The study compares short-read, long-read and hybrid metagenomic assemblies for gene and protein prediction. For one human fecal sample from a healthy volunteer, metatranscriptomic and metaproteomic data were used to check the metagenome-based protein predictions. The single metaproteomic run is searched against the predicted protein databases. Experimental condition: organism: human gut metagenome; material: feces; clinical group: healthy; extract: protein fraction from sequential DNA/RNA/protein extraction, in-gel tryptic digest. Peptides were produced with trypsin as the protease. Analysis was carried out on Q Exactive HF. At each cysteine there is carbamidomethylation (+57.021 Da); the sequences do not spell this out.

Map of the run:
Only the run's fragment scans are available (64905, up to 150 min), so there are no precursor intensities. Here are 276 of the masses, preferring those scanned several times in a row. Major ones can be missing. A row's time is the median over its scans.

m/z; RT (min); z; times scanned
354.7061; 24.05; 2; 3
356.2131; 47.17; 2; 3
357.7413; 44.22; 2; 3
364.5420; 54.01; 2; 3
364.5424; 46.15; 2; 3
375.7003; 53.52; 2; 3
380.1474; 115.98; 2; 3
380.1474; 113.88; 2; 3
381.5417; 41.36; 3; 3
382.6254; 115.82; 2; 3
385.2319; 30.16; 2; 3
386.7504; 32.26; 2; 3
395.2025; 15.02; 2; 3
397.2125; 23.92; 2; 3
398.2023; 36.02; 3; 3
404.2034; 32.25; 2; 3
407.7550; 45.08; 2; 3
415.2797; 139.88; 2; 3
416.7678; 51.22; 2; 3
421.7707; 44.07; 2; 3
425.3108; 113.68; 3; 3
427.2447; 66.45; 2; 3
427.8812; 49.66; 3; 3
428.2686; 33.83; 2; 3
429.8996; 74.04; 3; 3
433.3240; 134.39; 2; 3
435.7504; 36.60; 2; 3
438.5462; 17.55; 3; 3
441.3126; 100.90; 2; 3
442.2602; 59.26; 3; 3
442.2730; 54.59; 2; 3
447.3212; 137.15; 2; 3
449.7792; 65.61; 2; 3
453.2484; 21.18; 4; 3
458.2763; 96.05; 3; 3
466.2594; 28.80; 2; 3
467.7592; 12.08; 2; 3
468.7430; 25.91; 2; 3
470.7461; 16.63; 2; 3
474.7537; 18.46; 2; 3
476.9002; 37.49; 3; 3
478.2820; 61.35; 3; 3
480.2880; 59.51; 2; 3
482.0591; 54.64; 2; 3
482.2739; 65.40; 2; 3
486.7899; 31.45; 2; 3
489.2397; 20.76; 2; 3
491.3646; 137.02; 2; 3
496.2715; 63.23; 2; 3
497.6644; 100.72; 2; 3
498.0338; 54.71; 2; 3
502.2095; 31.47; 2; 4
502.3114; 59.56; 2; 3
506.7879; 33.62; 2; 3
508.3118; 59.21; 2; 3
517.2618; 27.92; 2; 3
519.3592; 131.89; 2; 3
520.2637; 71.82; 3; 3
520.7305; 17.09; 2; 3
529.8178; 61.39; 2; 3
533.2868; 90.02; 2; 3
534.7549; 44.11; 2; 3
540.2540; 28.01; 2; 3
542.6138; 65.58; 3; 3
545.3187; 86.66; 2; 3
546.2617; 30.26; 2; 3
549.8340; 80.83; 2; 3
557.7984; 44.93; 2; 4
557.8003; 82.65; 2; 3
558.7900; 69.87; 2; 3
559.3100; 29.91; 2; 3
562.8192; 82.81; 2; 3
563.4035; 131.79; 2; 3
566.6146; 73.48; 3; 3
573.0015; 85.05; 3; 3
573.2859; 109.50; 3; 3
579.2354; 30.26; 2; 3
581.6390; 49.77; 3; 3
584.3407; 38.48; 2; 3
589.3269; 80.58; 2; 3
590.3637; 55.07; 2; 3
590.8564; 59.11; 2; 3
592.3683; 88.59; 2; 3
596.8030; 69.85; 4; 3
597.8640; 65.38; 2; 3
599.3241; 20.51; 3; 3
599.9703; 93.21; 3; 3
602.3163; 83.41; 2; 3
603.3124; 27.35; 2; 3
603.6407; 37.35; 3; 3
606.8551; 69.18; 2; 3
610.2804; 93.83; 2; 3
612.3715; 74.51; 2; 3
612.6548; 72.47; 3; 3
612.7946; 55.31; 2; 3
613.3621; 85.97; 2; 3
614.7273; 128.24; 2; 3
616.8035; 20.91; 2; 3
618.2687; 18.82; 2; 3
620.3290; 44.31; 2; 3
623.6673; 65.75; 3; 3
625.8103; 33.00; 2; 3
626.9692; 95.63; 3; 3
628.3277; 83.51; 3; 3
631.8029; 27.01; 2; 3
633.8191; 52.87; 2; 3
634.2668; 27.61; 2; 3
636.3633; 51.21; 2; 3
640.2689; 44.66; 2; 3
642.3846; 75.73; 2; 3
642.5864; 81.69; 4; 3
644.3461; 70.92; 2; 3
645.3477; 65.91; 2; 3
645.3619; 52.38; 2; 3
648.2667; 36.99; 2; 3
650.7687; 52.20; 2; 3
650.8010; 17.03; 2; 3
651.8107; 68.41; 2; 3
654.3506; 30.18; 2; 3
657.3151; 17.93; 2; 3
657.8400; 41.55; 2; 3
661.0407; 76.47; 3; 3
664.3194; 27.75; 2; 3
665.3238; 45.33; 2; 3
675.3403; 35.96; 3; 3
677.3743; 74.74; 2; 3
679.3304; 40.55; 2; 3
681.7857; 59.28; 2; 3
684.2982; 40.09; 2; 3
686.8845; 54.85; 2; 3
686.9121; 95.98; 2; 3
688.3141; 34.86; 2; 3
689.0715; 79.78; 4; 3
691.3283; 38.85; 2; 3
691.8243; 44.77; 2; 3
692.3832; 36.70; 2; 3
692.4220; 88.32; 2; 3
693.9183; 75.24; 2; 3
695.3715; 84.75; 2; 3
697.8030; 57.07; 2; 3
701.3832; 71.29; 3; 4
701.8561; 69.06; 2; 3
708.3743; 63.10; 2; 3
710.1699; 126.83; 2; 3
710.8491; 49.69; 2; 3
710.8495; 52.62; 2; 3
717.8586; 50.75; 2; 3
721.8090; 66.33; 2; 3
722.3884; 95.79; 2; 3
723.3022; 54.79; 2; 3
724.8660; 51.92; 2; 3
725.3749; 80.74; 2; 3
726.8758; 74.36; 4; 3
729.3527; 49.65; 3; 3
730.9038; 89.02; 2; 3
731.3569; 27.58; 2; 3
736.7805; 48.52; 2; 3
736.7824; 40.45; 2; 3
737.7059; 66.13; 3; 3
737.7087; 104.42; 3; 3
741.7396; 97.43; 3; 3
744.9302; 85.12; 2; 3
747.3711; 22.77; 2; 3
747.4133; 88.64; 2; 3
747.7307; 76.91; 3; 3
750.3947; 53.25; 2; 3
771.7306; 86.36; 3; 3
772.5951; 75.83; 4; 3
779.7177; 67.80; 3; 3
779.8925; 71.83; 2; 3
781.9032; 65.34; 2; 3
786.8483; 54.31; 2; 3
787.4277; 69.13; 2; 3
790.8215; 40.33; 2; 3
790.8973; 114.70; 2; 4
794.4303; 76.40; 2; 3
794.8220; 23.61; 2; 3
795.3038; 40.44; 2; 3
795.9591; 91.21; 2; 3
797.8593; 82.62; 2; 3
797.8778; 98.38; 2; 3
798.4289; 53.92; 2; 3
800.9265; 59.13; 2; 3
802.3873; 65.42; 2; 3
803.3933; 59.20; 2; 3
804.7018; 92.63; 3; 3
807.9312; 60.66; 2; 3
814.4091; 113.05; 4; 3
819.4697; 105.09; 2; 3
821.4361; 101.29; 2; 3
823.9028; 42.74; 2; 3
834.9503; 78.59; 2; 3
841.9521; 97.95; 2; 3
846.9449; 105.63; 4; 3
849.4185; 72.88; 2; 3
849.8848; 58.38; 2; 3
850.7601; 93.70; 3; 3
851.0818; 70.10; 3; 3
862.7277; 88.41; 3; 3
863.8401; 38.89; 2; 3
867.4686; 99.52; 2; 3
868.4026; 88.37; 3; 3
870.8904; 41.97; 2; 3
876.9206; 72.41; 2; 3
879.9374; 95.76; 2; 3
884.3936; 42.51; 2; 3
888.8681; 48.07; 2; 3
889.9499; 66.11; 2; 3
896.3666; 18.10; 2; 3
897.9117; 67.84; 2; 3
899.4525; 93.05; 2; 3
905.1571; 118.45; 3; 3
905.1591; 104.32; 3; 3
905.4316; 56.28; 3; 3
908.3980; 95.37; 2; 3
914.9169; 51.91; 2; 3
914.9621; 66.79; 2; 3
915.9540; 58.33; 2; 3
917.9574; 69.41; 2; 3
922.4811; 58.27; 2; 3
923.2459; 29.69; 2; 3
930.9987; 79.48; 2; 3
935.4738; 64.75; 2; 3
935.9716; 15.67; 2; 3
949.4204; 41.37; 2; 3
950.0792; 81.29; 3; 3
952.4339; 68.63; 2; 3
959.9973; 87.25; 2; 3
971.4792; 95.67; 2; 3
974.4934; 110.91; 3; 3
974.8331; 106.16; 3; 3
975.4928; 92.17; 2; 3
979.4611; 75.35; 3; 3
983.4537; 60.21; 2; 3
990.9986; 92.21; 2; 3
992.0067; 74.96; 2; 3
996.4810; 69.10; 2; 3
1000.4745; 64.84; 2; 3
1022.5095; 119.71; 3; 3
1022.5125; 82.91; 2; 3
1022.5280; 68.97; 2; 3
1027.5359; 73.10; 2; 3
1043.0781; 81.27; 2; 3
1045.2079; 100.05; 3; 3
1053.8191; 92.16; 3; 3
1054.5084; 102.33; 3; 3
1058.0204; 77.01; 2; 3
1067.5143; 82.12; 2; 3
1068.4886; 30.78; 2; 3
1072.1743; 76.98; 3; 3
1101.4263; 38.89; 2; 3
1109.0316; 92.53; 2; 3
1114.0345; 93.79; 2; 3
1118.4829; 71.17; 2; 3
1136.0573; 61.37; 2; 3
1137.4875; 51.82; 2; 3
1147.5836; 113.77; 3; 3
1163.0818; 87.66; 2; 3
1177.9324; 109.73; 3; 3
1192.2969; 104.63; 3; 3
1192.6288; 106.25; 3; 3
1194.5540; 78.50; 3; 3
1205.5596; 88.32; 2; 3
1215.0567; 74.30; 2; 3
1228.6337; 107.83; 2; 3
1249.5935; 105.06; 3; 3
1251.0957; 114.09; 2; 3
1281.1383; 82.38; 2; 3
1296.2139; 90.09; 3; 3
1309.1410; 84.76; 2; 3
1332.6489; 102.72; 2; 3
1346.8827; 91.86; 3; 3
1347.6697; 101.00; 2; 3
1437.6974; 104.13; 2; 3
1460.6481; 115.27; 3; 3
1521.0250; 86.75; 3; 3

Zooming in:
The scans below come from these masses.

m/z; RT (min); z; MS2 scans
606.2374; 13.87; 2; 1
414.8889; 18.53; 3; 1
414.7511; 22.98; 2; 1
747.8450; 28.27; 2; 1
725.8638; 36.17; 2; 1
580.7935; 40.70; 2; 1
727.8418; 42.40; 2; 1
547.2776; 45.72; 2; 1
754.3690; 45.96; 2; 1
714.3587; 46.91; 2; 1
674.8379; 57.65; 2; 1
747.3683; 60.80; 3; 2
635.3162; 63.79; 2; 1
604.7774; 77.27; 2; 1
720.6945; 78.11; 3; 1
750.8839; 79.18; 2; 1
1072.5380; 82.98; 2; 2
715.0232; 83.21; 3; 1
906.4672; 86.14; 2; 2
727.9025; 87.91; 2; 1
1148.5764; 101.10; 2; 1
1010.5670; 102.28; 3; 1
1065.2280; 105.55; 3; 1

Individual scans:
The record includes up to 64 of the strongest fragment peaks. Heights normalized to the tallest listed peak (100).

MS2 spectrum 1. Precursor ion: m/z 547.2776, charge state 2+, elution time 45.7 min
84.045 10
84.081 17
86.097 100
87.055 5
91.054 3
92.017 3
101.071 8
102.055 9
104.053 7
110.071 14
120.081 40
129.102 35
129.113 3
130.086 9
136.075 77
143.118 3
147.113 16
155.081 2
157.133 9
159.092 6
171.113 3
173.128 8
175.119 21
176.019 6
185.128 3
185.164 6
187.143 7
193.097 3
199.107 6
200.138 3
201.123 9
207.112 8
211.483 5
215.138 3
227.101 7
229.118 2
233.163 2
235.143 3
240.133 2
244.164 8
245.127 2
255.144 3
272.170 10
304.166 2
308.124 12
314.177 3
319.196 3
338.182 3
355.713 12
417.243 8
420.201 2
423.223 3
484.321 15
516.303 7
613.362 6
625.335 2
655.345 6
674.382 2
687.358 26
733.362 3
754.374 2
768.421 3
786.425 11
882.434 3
What it could be:
- SGYVGNMIPR [near certain, 99%]
Peak identities:
ion	m/z
imm L/I	86.10
imm N	87.06
imm M	104.05
imm R	129.11
imm Y	136.08
y1	175.12
y2-NH3	255.14
y2	272.17
b3	308.12
y4	516.30
y6	687.36
y7	786.43

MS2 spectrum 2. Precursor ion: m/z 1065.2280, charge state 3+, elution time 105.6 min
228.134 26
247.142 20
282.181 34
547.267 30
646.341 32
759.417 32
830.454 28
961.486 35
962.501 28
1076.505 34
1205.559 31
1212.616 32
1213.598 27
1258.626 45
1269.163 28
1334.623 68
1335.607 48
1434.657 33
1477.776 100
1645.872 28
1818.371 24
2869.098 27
What it could be:
- INEGLELGGVREPLPALVEEDMAIVEEAAK via the M+2 peak [very likely, 90%]
Peak identities:
ion	m/z
b2	228.13
internal-LPA	282.18
y5	547.27
y6	646.34
y7	759.42
y8	830.45
y9	961.49
y10	1076.51
y11	1205.56
y12	1334.62
b14	1477.78
b16	1645.87

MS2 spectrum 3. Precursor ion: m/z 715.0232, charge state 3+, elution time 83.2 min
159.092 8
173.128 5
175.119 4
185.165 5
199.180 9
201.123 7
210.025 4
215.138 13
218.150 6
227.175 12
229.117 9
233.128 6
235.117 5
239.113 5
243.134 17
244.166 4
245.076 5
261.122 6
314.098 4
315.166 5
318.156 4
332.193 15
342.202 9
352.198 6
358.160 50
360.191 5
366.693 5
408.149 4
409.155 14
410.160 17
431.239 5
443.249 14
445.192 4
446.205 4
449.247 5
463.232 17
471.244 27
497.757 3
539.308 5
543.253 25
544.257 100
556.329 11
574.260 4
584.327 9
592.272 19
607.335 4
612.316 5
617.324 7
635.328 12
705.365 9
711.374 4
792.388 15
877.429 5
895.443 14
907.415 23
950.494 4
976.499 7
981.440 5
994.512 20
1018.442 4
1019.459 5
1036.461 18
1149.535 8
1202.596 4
What it could be:
- WPHTIPYVLEDSLEMNAK [near certain, 99%]
Peak identities:
ion	m/z
imm W	159.09
y2-NH3	201.12
y2	218.15
y3-NH3	315.17
y3	332.19
internal-VLE	342.20
internal-HTI	352.20
internal-LED	358.16
internal-PYV	360.19
b6^2+	366.69
internal-LEDS	445.19
y4-NH3	446.21
internal-PHTI	449.25
y4	463.23
b8^2+	497.76
y5-H2O	574.26
y5	592.27
a5	607.34
b5-H2O	617.32
b5	635.33
y6	705.37
y7	792.39
b7-H2O	877.43
b7	895.44
y8	907.42
b8-H2O	976.50
b8	994.51
y9-H2O	1018.44
y9	1036.46
y10	1149.54

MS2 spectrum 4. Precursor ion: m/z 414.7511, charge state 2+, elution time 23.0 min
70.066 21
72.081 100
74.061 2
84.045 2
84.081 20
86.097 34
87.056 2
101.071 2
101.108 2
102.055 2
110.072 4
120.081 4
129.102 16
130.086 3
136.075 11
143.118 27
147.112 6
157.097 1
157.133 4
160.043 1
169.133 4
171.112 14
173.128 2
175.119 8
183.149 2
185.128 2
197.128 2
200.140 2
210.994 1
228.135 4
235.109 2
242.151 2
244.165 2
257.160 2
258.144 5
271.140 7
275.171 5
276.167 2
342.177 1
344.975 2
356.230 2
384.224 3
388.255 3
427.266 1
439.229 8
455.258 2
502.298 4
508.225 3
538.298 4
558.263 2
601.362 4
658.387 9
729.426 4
What it could be:
- VAGVNIQK [near certain, 99%]
Peak identities:
ion	m/z
imm V	72.08
imm Q-NH3	84.05
imm K-NH3	84.08
imm L/I	86.10
imm N	87.06
imm Q	101.07
imm K	101.11
y1-H2O	129.10
y1-NH3	130.09
a2	143.12
y1	147.11
internal-GV	157.10
b2	171.11
a3	200.14
b3	228.14
internal-IQ	242.15
y2-H2O	257.16
y2-NH3	258.14
internal-GVN	271.14
y2	275.17
internal-AGVN	342.18
internal-GVNI	384.22
y3	388.26
internal-VNIQ	455.26
y4	502.30
y5	601.36
y6	658.39
y7	729.43

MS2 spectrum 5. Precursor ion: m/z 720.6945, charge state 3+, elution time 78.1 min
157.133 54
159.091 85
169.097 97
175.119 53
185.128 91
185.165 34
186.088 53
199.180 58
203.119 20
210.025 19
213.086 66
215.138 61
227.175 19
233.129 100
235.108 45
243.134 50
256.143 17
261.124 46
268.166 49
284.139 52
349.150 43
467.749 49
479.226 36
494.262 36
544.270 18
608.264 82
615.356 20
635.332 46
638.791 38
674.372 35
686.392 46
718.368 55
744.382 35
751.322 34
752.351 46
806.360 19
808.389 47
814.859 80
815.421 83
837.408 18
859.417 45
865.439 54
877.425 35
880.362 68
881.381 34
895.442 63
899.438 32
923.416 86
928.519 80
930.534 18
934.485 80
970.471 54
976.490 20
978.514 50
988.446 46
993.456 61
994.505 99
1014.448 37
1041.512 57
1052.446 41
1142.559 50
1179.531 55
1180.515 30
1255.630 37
What it could be:
- WPHTIPYVLEDSLEM(ox)NAK via the M+1 peak [near certain, 99%]
Peak identities:
ion	m/z
imm W	159.09
a2	256.14
b2	284.14
y4	479.23
y5-CH4SO	544.27
y5	608.26
b5	635.33
y7-CH4SO	744.38
y7	808.39
y8-CH4SO	859.42
b7-H2O	877.43
b7	895.44
y8	923.42
b8-H2O	976.49
b8	994.51
y9	1052.45

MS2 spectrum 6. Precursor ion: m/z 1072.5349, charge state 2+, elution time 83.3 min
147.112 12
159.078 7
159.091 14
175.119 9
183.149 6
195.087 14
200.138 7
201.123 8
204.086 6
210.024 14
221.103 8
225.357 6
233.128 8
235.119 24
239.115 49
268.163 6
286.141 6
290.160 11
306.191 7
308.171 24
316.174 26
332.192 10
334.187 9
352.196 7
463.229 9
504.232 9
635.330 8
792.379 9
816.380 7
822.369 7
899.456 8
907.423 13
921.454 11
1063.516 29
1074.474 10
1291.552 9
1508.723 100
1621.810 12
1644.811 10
What it could be:
- WPHTIPYVLEDSLEMNAK via the M+1 peak [very likely, 90%]
Peak identities:
ion	m/z
y1	147.11
imm W	159.09
y2-H2O	200.14
y2-NH3	201.12
internal-HT-H2O	221.10
internal-PH	235.12
internal-HT	239.12
y3	332.19
internal-HTI-H2O	334.19
internal-HTI	352.20
y4	463.23
b4-H2O	504.23
b5	635.33
y7	792.38
y8	907.42
y16-H2O^2+	921.45
p-NH3^2+	1063.52
y13	1508.72
y14	1621.81

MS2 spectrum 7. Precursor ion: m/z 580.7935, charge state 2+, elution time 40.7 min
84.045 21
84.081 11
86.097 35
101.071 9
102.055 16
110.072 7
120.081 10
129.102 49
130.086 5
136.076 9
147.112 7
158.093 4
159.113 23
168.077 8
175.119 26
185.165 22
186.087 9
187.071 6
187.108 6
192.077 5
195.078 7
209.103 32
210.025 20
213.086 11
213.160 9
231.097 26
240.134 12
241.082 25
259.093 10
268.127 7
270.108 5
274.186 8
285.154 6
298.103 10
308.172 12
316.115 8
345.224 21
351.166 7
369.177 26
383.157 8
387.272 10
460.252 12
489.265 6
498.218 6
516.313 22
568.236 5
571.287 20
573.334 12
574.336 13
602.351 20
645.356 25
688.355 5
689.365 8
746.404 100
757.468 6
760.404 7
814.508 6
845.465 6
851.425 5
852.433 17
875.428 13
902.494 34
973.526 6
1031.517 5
What it could be:
- EEGVTEELVR [near certain, 99%]
Peak identities:
ion	m/z
imm E-H2O	84.05
imm L/I	86.10
a1	102.06
y1-NH3	158.09
y1	175.12
internal-LV-CO	185.17
internal-EG	187.07
internal-LV	213.16
a2	231.10
b2-H2O	241.08
b2	259.09
y2	274.19
b3-H2O	298.10
b3	316.12
y3	387.27
b5-H2O	498.22
y4	516.31
y5	645.36
y6	746.40
y7	845.47
y8	902.49

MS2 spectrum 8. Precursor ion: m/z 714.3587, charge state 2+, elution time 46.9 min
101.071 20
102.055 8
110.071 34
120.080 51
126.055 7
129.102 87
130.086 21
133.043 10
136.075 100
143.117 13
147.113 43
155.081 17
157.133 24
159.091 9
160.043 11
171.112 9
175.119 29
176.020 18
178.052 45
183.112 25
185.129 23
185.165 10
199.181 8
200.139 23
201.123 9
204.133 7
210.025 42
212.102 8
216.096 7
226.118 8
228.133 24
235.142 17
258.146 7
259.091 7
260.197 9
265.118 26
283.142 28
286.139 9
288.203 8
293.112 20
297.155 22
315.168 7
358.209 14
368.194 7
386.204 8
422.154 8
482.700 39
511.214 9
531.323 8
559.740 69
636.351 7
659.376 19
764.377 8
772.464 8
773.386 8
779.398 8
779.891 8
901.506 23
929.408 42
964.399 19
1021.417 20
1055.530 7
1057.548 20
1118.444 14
What it could be:
- LNSAIPQAYYCK [toss-up, 45%]
Peak identities:
ion	m/z
imm Q	101.07
y1-H2O	129.10
y1-NH3	130.09
imm C(cam)	133.04
imm Y	136.08
y1	147.11
a2	200.14
b2	228.13
b3-H2O	297.16
b3	315.17
a4	358.21
b4-H2O	368.19
b4	386.20
y7	929.41

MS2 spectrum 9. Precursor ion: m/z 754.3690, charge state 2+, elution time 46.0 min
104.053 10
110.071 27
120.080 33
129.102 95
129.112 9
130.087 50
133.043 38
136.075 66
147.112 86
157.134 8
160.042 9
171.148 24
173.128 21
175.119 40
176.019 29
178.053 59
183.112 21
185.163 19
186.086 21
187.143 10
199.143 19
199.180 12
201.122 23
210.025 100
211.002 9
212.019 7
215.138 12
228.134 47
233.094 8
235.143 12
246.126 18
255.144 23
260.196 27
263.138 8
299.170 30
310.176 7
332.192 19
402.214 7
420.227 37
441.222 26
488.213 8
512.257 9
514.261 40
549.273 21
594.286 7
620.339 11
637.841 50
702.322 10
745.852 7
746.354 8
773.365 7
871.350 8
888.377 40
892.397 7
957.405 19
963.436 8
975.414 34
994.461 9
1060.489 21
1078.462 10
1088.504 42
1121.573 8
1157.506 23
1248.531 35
What it could be:
- RIEDMGADSICIK [near certain, 99%]
Peak identities:
ion	m/z
imm M	104.05
y1-H2O	129.10
a1	129.11
y1-NH3	130.09
imm C(cam)	133.04
y1	147.11
y2	260.20
y3-H2O	402.21
y3	420.23
b9^2+	488.21
b4	514.26
y5	620.34
b6	702.32
p-NH3^2+	745.85
p-NH3^2+ iso1	746.35
b7	773.37
b8-NH3	871.35
b8	888.38
b9-H2O	957.41
b9	975.41
y9	994.46
b10	1088.50
b11	1248.53

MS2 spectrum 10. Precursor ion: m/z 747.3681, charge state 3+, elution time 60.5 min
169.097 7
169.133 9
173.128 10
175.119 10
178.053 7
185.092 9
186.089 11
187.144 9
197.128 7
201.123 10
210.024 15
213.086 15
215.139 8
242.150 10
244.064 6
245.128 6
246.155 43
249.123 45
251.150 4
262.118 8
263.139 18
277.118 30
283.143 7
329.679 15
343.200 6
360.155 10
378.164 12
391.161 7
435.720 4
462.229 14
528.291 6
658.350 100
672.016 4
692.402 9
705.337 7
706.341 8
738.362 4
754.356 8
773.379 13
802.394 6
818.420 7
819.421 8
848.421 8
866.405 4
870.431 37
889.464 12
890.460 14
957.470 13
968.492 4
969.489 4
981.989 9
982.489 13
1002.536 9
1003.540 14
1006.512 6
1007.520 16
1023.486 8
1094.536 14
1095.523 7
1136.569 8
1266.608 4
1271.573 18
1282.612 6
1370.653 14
What it could be:
- FETLQ(deam)LHVGQESPDPVTDAR [likely, 75%]
- FETLQLHVGQESPDPVTDAR via the M+1 peak [long shot, 20%]
Peak identities under the best match:
ion	m/z
internal-PV-CO	169.13
internal-VT-CO	173.13
y1	175.12
internal-SP	185.09
internal-TL-CO	187.14
internal-PV	197.13
internal-VT	201.12
internal-PD	213.09
internal-TL	215.14
y2	246.16
a2	249.12
internal-LH	251.15
b2	277.12
y6^2+	329.68
b3-H2O	360.16
b3	378.16
b7^2+	435.72
y4	462.23
y6	658.35
y14^2+	754.36
y7	773.38
y15-NH3^2+	802.39
y16-H2O^2+	866.41
b7	870.43
y9	957.47
b8	969.49
y18^2+	982.49
b10-H2O	1136.57
b11-NH3	1266.61
y12	1271.57
b12	1370.65

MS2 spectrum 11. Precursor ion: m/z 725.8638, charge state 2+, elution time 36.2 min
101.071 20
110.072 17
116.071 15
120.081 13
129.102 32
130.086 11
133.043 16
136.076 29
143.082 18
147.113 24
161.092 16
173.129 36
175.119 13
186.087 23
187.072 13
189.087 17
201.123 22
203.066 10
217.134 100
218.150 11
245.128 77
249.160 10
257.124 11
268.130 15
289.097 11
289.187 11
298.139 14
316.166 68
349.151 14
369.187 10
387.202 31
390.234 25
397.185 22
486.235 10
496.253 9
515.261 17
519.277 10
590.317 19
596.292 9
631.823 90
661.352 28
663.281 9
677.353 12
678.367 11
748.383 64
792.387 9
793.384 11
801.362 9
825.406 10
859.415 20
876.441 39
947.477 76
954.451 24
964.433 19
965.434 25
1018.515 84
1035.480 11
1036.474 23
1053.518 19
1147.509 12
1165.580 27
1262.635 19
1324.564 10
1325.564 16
What it could be:
- STPFAAQSAAETAAK [near certain, 99%]
Peak identities:
ion	m/z
imm Q	101.07
imm F	120.08
y1-H2O	129.10
y1-NH3	130.09
internal-AA	143.08
y1	147.11
a2	161.09
b2	189.09
y2-NH3	201.12
internal-PF-CO	217.13
y2	218.15
internal-PF	245.13
b3-H2O	268.13
y3	289.19
internal-PFA	316.17
internal-PFAA	387.20
y4	390.23
b5-H2O	486.24
internal-PFAAQ	515.26
y5	519.28
y6	590.32
y13^2+	631.82
y7	661.35
y8	748.38
y9-NH3	859.42
y9	876.44
y10	947.48
y11	1018.52
y12	1165.58
y13	1262.64

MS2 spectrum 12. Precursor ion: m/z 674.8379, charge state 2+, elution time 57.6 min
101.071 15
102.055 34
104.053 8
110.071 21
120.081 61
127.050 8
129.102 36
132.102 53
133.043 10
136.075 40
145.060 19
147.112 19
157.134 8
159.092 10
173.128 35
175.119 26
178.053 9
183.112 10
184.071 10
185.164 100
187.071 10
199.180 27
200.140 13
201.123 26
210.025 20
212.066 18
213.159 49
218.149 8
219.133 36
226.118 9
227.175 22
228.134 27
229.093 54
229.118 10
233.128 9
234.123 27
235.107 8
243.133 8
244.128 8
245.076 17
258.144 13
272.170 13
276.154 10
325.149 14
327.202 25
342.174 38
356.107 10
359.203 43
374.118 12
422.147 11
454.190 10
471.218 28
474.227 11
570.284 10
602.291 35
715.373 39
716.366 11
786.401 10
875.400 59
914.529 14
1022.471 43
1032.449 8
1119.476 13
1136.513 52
What it could be:
- VLNFCIQDSPR [near certain, 99%]
Peak identities:
ion	m/z
imm Q	101.07
imm F	120.08
imm C(cam)	133.04
y1	175.12
a2	185.16
internal-LN-CO	200.14
b2	213.16
internal-LN	228.13
y2	272.17
b3	327.20
y3-NH3	342.17
y3	359.20
internal-NFC	422.15
y4	474.23
y5	602.29
y6	715.37
y7	875.40
y8	1022.47
y9	1136.51

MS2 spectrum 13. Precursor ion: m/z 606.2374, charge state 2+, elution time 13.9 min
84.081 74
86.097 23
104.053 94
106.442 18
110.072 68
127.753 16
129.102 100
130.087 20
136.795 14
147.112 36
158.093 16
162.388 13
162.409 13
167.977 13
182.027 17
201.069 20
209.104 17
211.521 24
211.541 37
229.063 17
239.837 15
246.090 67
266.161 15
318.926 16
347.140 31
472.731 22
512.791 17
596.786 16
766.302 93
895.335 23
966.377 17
What it could be:
- MNAESGACEDK [very likely, 90%]
Peak identities:
ion	m/z
imm K-NH3	84.08
imm M	104.05
y1-H2O	129.10
y1-NH3	130.09
y1	147.11
b2-NH3	229.06
b2	246.09
y7	766.30
y8	895.34
y9	966.38

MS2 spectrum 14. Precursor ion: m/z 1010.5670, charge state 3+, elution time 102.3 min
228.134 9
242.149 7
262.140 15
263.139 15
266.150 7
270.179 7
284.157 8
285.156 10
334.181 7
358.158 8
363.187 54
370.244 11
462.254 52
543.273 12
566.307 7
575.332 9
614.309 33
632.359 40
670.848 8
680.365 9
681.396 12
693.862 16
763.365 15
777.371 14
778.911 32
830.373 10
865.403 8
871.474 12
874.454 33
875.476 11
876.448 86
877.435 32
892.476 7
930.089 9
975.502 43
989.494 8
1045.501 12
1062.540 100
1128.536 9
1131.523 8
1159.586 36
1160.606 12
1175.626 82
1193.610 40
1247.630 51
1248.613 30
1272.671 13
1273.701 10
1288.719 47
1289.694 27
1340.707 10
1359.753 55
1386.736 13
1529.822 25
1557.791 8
What it could be:
- VYAGKDEIPSVLGGLGIAILSTNQGIVTDK via the M+1 peak [near certain, 99%]
Peak identities:
ion	m/z
internal-LGG	228.13
internal-GIA	242.15
y2	262.14
b2	263.14
internal-PSV-H2O	266.15
internal-VLG	270.18
internal-PSV	284.16
internal-GGLG	285.16
b3	334.18
internal-DEI	358.16
y3	363.19
y4	462.25
y5	575.33
y6	632.36
y13^2+	680.37
b14^2+	693.86
b7	763.37
b16^2+	778.91
y8	874.45
b8	876.45
y9	975.50
y10-NH3	1045.50
y10	1062.54
b11	1159.59
y11	1175.63
b12	1272.67
y12	1288.72
y13	1359.75
b14	1386.74

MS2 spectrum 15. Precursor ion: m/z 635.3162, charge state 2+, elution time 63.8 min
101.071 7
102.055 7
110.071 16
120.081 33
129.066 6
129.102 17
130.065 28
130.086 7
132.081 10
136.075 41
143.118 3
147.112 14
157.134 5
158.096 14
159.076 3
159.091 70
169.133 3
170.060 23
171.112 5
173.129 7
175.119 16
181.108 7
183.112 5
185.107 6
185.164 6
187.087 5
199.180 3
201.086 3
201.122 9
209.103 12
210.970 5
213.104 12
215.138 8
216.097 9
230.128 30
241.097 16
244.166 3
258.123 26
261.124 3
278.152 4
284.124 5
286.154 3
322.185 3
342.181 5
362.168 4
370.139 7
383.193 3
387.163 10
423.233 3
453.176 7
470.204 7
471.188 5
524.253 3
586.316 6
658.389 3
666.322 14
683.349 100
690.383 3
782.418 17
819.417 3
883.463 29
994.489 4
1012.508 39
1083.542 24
What it could be:
- WAETVPYTFR [near certain, 99%]
Peak identities:
ion	m/z
imm E	102.06
imm F	120.08
imm Y	136.08
imm W	159.09
internal-TV-CO	173.13
y1	175.12
internal-TV-H2O	183.11
internal-AE	201.09
internal-TV	201.12
a2	230.13
b2	258.12
internal-PY	261.12
y2	322.19
y5^2+	342.18
internal-PYT	362.17
b3	387.16
y3	423.23
b4-H2O	470.20
b6-H2O	666.32
y5	683.35
y6	782.42
y7	883.46
y8-H2O	994.49
y8	1012.51
y9	1083.54

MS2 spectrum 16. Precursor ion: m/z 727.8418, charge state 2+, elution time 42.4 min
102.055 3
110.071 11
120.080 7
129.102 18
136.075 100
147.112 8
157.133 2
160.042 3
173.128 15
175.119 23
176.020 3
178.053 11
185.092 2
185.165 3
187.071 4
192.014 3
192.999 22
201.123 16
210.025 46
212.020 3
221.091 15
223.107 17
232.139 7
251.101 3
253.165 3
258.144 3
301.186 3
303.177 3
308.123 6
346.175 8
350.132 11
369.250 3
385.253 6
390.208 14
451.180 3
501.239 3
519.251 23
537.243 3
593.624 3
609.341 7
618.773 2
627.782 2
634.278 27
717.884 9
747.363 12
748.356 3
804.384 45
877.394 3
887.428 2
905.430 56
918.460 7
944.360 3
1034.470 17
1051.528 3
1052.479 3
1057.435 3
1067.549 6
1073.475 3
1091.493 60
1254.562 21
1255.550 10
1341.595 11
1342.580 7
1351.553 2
What it could be:
- LSYGETGLDESAGR [near certain, 99%]
Peak identities:
ion	m/z
imm E	102.06
imm Y	136.08
a2	173.13
y1	175.12
internal-GE	187.07
b2	201.12
internal-YG	221.09
internal-SY-CO	223.11
y2	232.14
internal-SY	251.10
y3	303.18
internal-SYG	308.12
b3-H2O	346.18
internal-YGE	350.13
y4	390.21
internal-YGET	451.18
y5-H2O	501.24
y5	519.25
y11-H2O^2+	537.24
y12-H2O^2+	618.77
y12^2+	627.78
y6	634.28
y7	747.36
y8	804.38
y9-H2O	887.43
y9	905.43
y10	1034.47
y11-H2O	1073.48
y11	1091.49
y12	1254.56
y13	1341.60

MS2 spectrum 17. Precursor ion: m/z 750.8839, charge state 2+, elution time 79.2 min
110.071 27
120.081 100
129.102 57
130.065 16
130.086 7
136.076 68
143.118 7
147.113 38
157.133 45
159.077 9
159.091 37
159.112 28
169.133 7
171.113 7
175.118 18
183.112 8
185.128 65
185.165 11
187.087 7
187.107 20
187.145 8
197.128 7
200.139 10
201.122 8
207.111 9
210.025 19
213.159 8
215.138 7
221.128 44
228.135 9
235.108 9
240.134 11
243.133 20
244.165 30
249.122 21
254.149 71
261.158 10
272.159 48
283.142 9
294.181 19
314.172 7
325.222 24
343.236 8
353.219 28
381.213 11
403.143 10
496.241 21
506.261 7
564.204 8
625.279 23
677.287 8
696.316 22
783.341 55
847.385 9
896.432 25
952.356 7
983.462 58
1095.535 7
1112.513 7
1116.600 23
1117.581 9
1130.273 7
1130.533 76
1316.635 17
What it could be:
- LASVFSLSAEDFSK [near certain, 98%]
Peak identities:
ion	m/z
imm F	120.08
y1-H2O	129.10
y1-NH3	130.09
y1	147.11
a2	157.13
internal-AS	159.08
internal-SV-CO	159.11
internal-SL-H2O	183.11
b2	185.13
internal-SV	187.11
internal-SL	201.12
internal-FS-CO	207.11
internal-FS	235.11
a3	244.17
b3-H2O	254.15
b3	272.16
b4-H2O	353.22
y3	381.21
internal-SAED	403.14
y4	496.24
y5	625.28
y6	696.32
y7	783.34
y8	896.43
y9	983.46
y10-H2O	1112.51
y10	1130.53
y12	1316.64

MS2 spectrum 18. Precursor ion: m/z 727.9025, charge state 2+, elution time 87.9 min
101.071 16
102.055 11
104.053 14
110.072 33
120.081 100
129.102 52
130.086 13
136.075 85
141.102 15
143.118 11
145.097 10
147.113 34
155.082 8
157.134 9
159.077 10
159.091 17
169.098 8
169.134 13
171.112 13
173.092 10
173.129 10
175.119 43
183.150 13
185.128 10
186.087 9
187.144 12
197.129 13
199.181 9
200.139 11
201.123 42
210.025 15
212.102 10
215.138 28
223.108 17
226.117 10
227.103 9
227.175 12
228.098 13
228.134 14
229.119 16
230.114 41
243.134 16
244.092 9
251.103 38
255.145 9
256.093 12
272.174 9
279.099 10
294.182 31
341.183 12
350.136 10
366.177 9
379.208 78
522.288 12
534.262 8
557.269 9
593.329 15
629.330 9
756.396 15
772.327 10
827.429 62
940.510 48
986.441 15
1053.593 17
What it could be:
- ATTQLLAYADIFK [very likely, 90%]
Peak identities:
ion	m/z
imm Q	101.07
imm F	120.08
y1-H2O	129.10
y1-NH3	130.09
imm Y	136.08
a2	145.10
y1	147.11
b2-H2O	155.08
b2	173.09
y2	294.18
internal-YAD	350.14
y4	522.29
y5	593.33
y6	756.40
y7	827.43
y8	940.51
y9	1053.59

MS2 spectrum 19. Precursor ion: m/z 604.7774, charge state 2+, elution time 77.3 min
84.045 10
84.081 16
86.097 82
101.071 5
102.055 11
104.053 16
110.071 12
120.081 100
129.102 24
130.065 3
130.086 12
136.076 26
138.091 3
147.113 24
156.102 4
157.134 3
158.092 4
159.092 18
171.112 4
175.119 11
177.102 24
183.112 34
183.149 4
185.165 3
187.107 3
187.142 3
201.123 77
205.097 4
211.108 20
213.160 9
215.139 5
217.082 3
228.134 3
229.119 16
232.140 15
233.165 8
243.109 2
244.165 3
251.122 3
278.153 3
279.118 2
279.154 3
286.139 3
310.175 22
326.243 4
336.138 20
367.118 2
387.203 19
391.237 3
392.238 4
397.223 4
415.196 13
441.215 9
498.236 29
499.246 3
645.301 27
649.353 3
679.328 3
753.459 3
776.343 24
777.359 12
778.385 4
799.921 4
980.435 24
What it could be:
- EVGFMFGMYK [near certain, 99%]
Peak identities:
ion	m/z
imm E-H2O	84.05
imm K-NH3	84.08
a1	102.06
imm M	104.05
imm F	120.08
y1-H2O	129.10
y1-NH3	130.09
imm Y	136.08
y1	147.11
internal-GF-CO	177.10
a2	201.12
internal-GF	205.10
b2-H2O	211.11
b2	229.12
internal-FM-CO	251.12
internal-FM	279.12
b3	286.14
y2	310.18
internal-GFM	336.14
b4-H2O	415.20
y3	441.22
y4	498.24
y5	645.30
y6	776.34
y8	980.44

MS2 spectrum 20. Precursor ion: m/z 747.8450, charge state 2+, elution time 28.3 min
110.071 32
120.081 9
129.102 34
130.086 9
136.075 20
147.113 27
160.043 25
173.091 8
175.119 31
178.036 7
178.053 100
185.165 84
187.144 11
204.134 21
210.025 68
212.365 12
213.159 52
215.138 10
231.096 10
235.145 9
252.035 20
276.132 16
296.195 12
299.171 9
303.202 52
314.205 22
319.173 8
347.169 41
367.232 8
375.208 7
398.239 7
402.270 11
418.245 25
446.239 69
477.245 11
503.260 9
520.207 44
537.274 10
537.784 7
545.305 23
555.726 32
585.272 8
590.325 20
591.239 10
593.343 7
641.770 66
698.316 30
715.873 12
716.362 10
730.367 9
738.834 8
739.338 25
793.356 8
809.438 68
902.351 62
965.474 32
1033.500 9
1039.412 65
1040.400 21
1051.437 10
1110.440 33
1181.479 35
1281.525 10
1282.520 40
What it could be:
- VLTEEEAETEESK via the M+1 peak [likely, 65%]
- VITGDENSADQM(ox)AK [long shot, 5%]
Peak identities under the best match:
ion	m/z
y1-H2O	129.10
y1-NH3	130.09
y1	147.11
a2	185.17
b2	213.16
b3-H2O	296.20
b3	314.21
p-NH3^2+	738.83
p-NH3^2+ iso1	739.34
y7	793.36
y9	1051.44
y11	1281.53
y11 iso1	1282.52

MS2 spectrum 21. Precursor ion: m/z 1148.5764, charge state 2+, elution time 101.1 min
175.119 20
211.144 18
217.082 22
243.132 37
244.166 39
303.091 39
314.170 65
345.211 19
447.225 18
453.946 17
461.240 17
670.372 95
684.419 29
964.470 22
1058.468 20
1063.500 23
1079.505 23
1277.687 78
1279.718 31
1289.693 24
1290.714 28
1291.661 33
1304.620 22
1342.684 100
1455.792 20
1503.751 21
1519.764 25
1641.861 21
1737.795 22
What it could be:
- EIAFVSTQELVDMYPDLTPK [very likely, 90%]
Peak identities:
ion	m/z
b2	243.13
y2	244.17
b3	314.17
y3	345.21
b4	461.24
y6	670.37
y8	964.47
y9	1079.51
y11	1291.66

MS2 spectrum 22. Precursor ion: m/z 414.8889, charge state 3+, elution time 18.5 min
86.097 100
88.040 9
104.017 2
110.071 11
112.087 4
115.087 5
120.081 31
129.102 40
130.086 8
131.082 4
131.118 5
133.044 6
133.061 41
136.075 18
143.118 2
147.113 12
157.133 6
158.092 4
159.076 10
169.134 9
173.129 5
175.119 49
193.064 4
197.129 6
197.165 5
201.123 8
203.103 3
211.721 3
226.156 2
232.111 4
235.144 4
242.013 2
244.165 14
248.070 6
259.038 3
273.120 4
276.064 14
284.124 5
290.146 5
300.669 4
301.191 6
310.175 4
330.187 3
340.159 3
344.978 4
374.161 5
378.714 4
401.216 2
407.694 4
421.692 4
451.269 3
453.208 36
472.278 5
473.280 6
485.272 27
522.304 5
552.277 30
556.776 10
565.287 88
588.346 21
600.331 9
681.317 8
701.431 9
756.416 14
What it could be:
- ICGRPHAYLR [near certain, 99%]
Peak identities:
ion	m/z
imm L/I	86.10
imm H	110.07
imm R-NH3	112.09
imm C(cam)	133.04
imm Y	136.08
y1-NH3	158.09
y1	175.12
y5^2+	330.19
internal-CGR	374.16
y6^2+	378.71
y3	451.27
y8^2+	485.27
y4	522.30
y9-NH3^2+	556.78
y9^2+	565.29
y6	756.42

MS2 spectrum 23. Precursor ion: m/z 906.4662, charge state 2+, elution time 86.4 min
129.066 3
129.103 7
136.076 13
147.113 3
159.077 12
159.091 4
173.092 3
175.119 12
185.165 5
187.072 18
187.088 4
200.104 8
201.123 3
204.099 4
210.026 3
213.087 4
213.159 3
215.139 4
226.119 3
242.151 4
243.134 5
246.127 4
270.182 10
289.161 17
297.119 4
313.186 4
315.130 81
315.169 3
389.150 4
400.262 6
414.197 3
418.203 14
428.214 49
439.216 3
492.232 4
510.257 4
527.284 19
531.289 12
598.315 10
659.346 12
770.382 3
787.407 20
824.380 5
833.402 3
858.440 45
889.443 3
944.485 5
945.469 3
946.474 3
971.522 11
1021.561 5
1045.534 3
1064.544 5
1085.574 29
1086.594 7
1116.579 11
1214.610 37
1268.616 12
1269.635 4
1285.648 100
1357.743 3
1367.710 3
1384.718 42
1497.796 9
What it could be:
- DAQLVAENIAQQLENR [near certain, 99%]
Peak identities:
ion	m/z
a2	159.08
y1	175.12
internal-LV-CO	185.17
b2	187.07
internal-AQ	200.10
internal-LV	213.16
internal-LE-CO	215.14
internal-QL	242.15
internal-LE	243.13
y2	289.16
b3-H2O	297.12
internal-AQL	313.19
b3	315.13
internal-VAEN	414.20
y3	418.20
b4	428.21
b5-NH3	510.26
b5	527.28
y4	531.29
b6	598.32
y5	659.35
y6-NH3	770.38
y6	787.41
b8-NH3	824.38
y7	858.44
y8	971.52
y9	1085.57
y10	1214.61
y11-NH3	1268.62
y11	1285.65
y12	1384.72
y13	1497.80

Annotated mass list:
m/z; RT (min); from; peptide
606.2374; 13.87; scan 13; MNAESGACEDK
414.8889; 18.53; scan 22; ICGRPHAYLR
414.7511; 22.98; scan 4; VAGVNIQK
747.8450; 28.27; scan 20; VLTEEEAETEESK via the M+1 peak (uncertain)
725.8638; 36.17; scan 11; STPFAAQSAAETAAK
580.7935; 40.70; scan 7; EEGVTEELVR
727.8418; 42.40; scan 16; LSYGETGLDESAGR
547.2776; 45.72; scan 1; SGYVGNMIPR
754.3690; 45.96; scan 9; RIEDMGADSICIK
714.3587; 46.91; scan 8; LNSAIPQAYYCK (only a guess)
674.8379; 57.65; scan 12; VLNFCIQDSPR
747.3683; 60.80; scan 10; FETLQ(deam)LHVGQESPDPVTDAR (uncertain)
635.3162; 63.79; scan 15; WAETVPYTFR
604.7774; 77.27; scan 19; EVGFMFGMYK
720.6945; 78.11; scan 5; WPHTIPYVLEDSLEM(ox)NAK via the M+1 peak
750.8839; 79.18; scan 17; LASVFSLSAEDFSK
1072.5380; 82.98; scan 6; WPHTIPYVLEDSLEMNAK via the M+1 peak
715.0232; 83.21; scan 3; WPHTIPYVLEDSLEMNAK
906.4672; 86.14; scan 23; DAQLVAENIAQQLENR
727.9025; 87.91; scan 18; ATTQLLAYADIFK
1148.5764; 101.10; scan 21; EIAFVSTQELVDMYPDLTPK
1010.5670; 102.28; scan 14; VYAGKDEIPSVLGGLGIAILSTNQGIVTDK via the M+1 peak
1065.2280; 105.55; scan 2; INEGLELGGVREPLPALVEEDMAIVEEAAK via the M+2 peak